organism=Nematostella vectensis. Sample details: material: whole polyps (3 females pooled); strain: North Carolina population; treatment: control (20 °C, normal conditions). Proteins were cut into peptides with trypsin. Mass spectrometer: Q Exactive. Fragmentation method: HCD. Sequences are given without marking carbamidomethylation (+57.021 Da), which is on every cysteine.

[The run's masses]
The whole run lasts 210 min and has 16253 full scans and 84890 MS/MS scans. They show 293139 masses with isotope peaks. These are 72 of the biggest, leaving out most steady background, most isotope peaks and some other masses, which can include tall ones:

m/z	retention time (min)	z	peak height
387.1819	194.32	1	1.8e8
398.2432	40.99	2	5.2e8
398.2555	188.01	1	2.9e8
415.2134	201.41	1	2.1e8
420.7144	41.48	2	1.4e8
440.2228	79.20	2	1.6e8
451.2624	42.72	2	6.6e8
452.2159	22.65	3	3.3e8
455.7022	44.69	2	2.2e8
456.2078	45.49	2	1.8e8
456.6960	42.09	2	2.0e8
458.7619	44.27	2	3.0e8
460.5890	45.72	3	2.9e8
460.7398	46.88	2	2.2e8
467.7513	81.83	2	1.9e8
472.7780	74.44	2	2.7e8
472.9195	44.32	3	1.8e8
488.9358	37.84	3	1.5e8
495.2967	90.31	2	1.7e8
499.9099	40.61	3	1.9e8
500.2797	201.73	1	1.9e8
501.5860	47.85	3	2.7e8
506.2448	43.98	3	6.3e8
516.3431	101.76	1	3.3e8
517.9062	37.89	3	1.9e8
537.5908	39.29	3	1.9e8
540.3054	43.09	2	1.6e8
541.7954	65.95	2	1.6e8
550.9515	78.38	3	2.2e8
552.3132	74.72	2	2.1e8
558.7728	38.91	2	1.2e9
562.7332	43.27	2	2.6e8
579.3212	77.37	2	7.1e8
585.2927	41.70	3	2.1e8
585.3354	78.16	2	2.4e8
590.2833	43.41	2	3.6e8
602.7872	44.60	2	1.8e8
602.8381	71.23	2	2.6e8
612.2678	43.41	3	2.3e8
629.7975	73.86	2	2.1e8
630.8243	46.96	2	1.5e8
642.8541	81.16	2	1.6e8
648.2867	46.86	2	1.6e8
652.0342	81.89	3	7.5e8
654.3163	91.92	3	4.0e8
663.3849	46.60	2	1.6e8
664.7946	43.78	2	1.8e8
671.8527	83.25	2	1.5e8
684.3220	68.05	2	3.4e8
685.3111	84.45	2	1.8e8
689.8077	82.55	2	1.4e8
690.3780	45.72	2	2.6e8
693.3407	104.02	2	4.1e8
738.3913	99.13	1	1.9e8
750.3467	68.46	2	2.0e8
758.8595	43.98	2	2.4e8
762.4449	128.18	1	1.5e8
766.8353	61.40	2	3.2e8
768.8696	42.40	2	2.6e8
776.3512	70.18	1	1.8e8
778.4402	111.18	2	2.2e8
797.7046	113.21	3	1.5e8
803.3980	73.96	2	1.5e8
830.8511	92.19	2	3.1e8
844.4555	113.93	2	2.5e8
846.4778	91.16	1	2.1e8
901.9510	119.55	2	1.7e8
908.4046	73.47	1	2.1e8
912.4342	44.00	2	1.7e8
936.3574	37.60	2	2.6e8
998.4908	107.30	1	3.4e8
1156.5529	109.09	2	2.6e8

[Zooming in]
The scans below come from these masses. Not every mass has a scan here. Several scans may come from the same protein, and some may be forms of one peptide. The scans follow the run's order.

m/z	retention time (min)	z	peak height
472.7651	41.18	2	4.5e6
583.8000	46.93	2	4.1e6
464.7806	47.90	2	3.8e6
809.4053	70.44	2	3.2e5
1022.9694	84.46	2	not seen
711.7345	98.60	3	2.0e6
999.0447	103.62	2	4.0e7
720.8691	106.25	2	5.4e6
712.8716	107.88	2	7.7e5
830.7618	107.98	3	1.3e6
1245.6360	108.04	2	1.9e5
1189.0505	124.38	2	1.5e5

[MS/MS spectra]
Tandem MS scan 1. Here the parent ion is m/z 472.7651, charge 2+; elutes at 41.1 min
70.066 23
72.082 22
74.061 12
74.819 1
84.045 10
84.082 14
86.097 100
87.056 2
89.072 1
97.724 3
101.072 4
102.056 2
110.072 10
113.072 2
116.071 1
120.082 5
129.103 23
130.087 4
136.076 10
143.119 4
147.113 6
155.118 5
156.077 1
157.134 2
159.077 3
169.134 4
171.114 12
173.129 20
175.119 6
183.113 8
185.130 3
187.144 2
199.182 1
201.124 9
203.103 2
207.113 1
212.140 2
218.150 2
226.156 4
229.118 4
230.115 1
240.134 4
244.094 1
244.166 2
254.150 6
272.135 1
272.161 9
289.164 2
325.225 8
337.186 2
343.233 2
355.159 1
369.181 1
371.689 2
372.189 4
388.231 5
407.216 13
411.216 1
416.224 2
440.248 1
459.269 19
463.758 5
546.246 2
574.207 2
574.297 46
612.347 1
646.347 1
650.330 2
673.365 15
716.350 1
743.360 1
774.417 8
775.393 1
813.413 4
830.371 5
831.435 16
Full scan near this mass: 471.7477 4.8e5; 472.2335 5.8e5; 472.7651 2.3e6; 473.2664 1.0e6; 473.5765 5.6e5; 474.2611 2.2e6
Peak assignments:
ion	m/z
imm V	72.082
imm T	74.061
imm L/I	86.097
imm N	87.056
a2	143.119
GT internal	159.077
b2	171.114
TV-CO internal	173.129
y1	175.119
TV-H2O internal	183.113
TV internal	201.124
a3	244.166
b3-H2O	254.150
y2-NH3	272.135
b3	272.161
y2	289.164
y6 2+	337.186
y3	388.231
y8-H2O 2+	407.216
y8 2+	416.224
y4	459.269
prec-H2O 2+	463.758
y5	574.297
y6	673.365
y7	774.417
y8	831.435
Likeliest peptide: LGTVDAVNR
Match confidence: 99%
Protein: Tudor domain-containing protein (NEMVEDRAFT_v1g248415, A7T0X8)

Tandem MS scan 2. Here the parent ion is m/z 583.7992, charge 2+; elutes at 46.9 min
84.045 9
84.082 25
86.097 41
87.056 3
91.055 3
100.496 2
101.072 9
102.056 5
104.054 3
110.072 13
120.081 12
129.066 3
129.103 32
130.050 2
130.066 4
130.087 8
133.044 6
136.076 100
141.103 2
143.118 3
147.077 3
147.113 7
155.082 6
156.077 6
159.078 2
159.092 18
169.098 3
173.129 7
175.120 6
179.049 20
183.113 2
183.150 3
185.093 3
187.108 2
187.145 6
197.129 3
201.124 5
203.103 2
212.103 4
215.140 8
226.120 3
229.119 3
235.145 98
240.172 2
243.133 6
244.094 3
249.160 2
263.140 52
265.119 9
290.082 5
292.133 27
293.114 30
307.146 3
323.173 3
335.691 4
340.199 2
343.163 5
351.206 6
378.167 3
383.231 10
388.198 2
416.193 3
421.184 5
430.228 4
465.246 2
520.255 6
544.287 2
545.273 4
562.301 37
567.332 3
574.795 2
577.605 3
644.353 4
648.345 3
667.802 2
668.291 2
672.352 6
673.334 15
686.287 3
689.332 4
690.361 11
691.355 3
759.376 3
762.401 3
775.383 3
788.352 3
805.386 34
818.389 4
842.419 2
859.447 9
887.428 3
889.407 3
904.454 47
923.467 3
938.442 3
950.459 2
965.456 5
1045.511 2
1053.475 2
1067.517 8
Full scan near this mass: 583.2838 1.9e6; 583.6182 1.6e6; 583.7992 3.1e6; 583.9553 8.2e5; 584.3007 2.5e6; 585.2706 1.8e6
Peak assignments:
ion	m/z
imm Q-NH3	84.045
imm K-NH3	84.082
imm N	87.056
imm Q	101.072
imm F	120.081
y1-H2O	129.103
y1-NH3	130.087
imm Y	136.076
y1	147.113
PN internal	212.103
QP internal	226.120
a2	235.145
DQ internal	244.094
b2	263.140
VDQ internal	343.163
y3	351.206
YVD internal	378.167
PNGF internal	416.193
y4	465.246
y5-NH3	545.273
y5	562.301
prec-H2O 2+	574.795
y6-NH3	673.334
y6	690.361
y7-NH3	788.352
y7	805.386
y8-NH3	887.428
y8	904.454
y9	1067.517
Likeliest peptide: VYVDQPNGFK
Match confidence: 99%
Protein: MARVEL domain-containing protein (NEMVEDRAFT_v1g182641, A7RW51)

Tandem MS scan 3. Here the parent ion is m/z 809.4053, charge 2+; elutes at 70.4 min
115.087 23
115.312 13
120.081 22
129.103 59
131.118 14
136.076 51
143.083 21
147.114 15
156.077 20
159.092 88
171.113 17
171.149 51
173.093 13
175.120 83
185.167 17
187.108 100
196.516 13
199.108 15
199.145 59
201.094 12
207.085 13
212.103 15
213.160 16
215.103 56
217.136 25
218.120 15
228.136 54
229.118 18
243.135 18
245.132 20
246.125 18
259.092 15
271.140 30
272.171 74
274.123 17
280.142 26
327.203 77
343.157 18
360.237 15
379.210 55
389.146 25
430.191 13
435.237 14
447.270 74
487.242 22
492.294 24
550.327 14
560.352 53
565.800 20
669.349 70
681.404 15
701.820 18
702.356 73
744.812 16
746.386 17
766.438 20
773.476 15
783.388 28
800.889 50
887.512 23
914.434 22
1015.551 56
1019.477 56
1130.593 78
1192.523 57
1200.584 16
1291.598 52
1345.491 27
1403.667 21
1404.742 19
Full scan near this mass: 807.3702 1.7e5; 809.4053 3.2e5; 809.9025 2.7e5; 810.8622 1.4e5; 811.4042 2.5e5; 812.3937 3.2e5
Peak assignments:
ion	m/z
imm Y	136.076
a2	171.149
y1	175.120
b2	199.145
y2	272.171
b3	327.203
y3	435.237
y5	669.349
y11-NH3 2+	701.820
y6	783.388
prec-NH3 2+	800.889
y7	914.434
y9	1192.523
y10	1291.598
Likeliest peptide: VVQVDYMNPHYPR
Match confidence: 99%
Protein: Tudor domain-containing protein (NEMVEDRAFT_v1g248415, A7T0X8)

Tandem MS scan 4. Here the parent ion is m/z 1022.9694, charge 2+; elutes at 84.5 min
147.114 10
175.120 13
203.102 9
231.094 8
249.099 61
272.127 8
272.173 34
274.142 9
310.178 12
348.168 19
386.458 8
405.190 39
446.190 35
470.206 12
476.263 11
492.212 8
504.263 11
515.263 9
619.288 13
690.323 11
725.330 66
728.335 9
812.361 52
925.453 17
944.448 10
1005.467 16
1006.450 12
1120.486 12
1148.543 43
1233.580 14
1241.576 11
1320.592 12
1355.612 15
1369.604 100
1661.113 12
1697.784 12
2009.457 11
Peak assignments:
ion	m/z
y1	147.114
b2	249.099
GVD internal	272.127
y2	310.178
b3	348.168
b4	405.190
y3	470.206
a5	476.263
b5	504.263
b6	619.288
b7	690.323
y6	725.330
y7	812.361
y8	925.453
b11	1120.486
b12	1233.580
y11	1241.576
b13	1320.592
y12	1355.612
y16	1697.784
Likeliest peptide: [Gln->pyro-Glu]-QHVGVDANGCVLSPASCYK
Match confidence: 99%
Protein: Tudor domain-containing protein (NEMVEDRAFT_v1g248415, A7T0X8)

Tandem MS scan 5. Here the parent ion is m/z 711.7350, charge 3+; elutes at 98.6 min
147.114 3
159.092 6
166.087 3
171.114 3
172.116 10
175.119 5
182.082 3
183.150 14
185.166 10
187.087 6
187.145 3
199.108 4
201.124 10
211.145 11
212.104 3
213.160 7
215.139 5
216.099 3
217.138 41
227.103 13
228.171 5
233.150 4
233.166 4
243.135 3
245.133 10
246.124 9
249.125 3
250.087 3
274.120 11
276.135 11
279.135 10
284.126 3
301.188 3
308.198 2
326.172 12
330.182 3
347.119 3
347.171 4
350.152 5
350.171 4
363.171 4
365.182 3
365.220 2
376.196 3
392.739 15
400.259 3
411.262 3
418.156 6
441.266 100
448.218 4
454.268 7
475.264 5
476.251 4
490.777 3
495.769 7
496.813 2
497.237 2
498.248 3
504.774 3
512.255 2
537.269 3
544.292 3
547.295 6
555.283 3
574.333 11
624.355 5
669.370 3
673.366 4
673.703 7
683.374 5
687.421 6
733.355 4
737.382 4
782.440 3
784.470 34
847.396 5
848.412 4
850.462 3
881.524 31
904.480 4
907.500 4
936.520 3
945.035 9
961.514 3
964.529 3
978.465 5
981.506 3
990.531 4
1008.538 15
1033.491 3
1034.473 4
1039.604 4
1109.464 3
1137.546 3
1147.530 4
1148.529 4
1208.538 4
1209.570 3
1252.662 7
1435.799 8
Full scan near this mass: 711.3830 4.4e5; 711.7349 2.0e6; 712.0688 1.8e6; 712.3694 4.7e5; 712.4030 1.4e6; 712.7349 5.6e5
Peak assignments:
ion	m/z
LG internal	171.114
y1	175.119
LP-CO internal	183.150
IV-CO internal	185.166
TP internal	199.108
LP internal	211.145
IV internal	213.160
a2	217.138
PE internal	227.103
VK internal	228.171
b2	245.133
PAD internal	284.126
PPI internal	308.198
PEV internal	326.172
y3	376.196
y7 2+	392.739
y8 2+	441.266
PEVK internal	454.268
y4	475.264
PADLGT internal	555.283
y5	574.333
y6	687.421
y7	784.470
y8	881.524
b18 2+	936.520
y18 2+	945.035
b9	981.506
b12	1252.662
y14	1435.799
Likeliest peptide: MLPEVKPADLGTPPIVVNSR
Match confidence: 99%
Protein: Tudor domain-containing protein (NEMVEDRAFT_v1g248415, A7T0X8)

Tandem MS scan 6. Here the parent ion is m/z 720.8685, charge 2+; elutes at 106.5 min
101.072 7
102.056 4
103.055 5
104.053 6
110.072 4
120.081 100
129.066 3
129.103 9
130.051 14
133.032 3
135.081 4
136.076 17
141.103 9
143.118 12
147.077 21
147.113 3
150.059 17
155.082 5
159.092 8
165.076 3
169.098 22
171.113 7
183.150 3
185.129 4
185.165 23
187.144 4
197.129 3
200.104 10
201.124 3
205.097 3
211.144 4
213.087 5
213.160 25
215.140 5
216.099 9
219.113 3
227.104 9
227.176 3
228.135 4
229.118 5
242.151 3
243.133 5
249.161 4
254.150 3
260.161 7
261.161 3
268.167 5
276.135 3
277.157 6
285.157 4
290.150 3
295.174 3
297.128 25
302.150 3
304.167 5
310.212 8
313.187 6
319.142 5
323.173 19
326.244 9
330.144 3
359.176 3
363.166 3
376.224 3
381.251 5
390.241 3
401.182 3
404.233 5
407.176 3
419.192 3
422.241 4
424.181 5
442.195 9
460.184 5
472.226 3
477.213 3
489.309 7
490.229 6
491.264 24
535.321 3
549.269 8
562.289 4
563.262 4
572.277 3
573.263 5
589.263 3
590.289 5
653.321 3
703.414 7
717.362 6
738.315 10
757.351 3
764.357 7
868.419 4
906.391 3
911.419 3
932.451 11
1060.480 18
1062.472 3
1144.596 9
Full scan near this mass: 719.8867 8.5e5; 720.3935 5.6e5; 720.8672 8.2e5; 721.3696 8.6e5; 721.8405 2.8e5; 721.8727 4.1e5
Peak assignments:
ion	m/z
imm Q	101.072
imm E	102.056
imm M	104.053
imm F	120.081
y1	150.059
a2	185.165
b2	213.160
VPA internal	268.167
y2	297.128
b3	310.212
PAPG internal	323.173
b4	381.251
y3-H2O	407.176
P[Oxidation]EAQ internal	442.195
PAPGPA internal	491.264
b6	535.321
P[Oxidation]EAQF internal	589.263
b8	703.414
y6	738.315
y10	1060.480
b12	1144.596
Likeliest peptide: IVPAPGPAP[Oxidation]EAQFM
Match confidence: 35%
Runners-up: something unlisted (65%)
Protein: Tudor domain-containing protein (NEMVEDRAFT_v1g248415, A7T0X8), if the peptide is right

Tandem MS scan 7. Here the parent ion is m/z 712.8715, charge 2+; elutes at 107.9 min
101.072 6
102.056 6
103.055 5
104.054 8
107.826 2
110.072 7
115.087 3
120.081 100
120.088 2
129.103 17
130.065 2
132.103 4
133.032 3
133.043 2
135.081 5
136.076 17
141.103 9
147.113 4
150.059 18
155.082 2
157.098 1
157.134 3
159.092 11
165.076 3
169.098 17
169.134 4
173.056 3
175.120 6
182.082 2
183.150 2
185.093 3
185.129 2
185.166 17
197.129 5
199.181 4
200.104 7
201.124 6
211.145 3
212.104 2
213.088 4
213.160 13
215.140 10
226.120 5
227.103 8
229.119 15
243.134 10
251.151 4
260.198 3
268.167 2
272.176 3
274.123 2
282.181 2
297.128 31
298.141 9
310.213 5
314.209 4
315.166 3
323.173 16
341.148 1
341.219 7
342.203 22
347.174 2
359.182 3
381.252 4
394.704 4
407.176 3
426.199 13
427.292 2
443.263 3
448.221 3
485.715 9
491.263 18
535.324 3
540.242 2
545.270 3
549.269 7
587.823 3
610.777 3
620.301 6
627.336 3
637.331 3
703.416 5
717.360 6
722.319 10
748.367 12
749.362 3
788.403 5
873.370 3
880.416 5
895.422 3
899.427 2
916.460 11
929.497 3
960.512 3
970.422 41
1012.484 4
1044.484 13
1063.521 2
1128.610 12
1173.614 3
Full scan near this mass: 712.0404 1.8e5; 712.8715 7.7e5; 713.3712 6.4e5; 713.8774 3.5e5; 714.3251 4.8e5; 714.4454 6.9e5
Peak assignments:
ion	m/z
imm Q	101.072
imm E	102.056
imm M	104.054
imm F	120.081
y1	150.059
a2	185.166
b2	213.160
APG internal	226.120
VPA internal	268.167
y2	297.128
APE internal	298.141
b3	310.213
PAPG internal	323.173
AQF internal	347.174
b4	381.252
y3-H2O	407.176
PEAQ internal	426.199
PAPGPA internal	491.263
b6	535.324
PGPAPE internal	549.269
b8	703.416
y6	722.319
y10	1044.484
b12	1128.610
Likeliest peptide: IVPAPGPAPEAQFM
Match confidence: 99%
Protein: Tudor domain-containing protein (NEMVEDRAFT_v1g248415, A7T0X8)

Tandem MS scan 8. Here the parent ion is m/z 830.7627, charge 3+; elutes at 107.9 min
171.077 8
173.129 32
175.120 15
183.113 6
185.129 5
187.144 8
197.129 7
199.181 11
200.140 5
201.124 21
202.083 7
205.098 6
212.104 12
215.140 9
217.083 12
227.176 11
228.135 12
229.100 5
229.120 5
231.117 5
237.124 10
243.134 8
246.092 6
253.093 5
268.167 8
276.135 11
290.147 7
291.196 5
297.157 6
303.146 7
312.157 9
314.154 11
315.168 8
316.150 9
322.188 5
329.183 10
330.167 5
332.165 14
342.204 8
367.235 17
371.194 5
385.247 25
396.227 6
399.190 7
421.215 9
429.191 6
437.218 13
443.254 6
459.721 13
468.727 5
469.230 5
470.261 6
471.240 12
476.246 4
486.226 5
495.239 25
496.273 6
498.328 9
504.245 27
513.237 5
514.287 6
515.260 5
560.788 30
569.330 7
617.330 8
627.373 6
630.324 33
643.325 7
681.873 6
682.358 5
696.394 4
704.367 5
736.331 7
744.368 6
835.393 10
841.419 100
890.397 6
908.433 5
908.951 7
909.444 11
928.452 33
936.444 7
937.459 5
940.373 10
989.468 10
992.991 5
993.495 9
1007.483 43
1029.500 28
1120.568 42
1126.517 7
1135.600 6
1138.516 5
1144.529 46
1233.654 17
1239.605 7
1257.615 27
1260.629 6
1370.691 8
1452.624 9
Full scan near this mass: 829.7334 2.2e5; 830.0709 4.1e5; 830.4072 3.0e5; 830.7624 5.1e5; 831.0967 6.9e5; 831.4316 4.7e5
Peak assignments:
ion	m/z
VT-CO internal	173.129
y1	175.120
VT-H2O internal	183.113
b2	185.129
II-CO internal	199.181
VT internal	201.124
PN internal	212.104
DT internal	217.083
II internal	227.176
LD internal	229.120
HD internal	253.093
y2	290.147
LDT-H2O internal	312.157
DVT internal	316.150
b3	322.188
LDT internal	330.167
ILD internal	342.204
VTAI internal	385.247
PSDV internal	399.190
y8 2+	421.215
b4	437.218
ILDT internal	443.254
b9-H2O 2+	459.721
b9 2+	468.727
b9 2+ 13C	469.230
y4	476.246
b10-H2O 2+	495.239
b10 2+	504.245
b11 2+	560.788
b12 2+	617.330
y6	630.324
b7	736.331
y7	744.368
b8	835.393
y8	841.419
y9	928.452
b9	936.444
b10-H2O	989.468
b10	1007.483
y10	1029.500
b11	1120.568
y11-H2O	1126.517
y11	1144.529
b12	1233.654
y12-H2O	1239.605
y12	1257.615
y13	1370.691
Likeliest peptide: IAHDPSDVTAIILDTSPNPGSVDR
Match confidence: 99%
Protein: Tudor domain-containing protein (NEMVEDRAFT_v1g248415, A7T0X8)

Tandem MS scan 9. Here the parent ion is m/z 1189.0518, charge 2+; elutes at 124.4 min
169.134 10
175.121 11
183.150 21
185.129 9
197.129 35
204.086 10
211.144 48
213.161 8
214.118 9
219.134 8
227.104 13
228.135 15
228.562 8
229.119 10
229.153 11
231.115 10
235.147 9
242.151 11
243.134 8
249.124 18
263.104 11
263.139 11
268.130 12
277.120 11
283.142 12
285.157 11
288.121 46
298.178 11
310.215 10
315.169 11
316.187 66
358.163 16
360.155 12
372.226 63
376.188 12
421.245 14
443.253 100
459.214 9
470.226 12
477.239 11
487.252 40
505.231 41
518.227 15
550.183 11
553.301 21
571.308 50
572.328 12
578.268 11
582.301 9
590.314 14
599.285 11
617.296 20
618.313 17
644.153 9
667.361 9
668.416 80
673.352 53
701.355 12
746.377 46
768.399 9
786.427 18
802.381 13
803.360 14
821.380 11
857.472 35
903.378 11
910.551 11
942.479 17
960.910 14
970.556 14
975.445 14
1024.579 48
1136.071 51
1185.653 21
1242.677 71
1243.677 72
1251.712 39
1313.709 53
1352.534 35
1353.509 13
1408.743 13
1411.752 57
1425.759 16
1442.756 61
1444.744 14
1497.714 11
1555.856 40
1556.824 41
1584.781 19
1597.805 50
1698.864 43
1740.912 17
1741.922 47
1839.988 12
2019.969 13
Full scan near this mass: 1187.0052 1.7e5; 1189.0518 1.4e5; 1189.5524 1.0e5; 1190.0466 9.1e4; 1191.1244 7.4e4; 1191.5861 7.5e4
Peak assignments:
ion	m/z
y2	219.134
b2	263.104
y3-H2O	298.178
y3	316.187
b5	550.183
y6	668.416
y8	910.551
y9	1024.579
y11	1251.712
b11	1353.509
y12	1411.752
y13	1597.805
y14	1698.864
Likeliest peptide: FDDGDETWCNLNEIRPVPLS
Match confidence: 99%
Protein: Tudor domain-containing protein (NEMVEDRAFT_v1g248415, A7T0X8)

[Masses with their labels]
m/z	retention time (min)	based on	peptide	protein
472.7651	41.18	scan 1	LGTVDAVNR	Tudor domain-containing protein (A7T0X8)
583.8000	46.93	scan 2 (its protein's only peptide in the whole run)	VYVDQPNGFK	MARVEL domain-containing protein (A7RW51) (rests on one peptide)
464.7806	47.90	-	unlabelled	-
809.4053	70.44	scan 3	VVQVDYMNPHYPR	Tudor domain-containing protein (A7T0X8)
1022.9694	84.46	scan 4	[Gln->pyro-Glu]-QHVGVDANGCVLSPASCYK	Tudor domain-containing protein (A7T0X8)
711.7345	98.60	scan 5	MLPEVKPADLGTPPIVVNSR	Tudor domain-containing protein (A7T0X8)
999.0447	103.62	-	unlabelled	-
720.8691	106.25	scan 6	IVPAPGPAP[Oxidation]EAQFM (only a guess)	Tudor domain-containing protein (A7T0X8), if the peptide is right
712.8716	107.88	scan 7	IVPAPGPAPEAQFM	Tudor domain-containing protein (A7T0X8)
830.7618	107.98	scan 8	IAHDPSDVTAIILDTSPNPGSVDR	Tudor domain-containing protein (A7T0X8)
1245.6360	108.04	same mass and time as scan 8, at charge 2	IAHDPSDVTAIILDTSPNPGSVDR	Tudor domain-containing protein (A7T0X8)
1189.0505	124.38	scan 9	FDDGDETWCNLNEIRPVPLS	Tudor domain-containing protein (A7T0X8)

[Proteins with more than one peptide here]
- Scans 1, 3, 4, 5, 7, 8 and 9: 7 peptides of Tudor domain-containing protein (NEMVEDRAFT_v1g248415, A7T0X8). These scans cover residues 161-180, 254-266, 271-290, 447-470, 486-494, 521-534 and 593-611 of its 747 residues. Scan 6 may belong here too.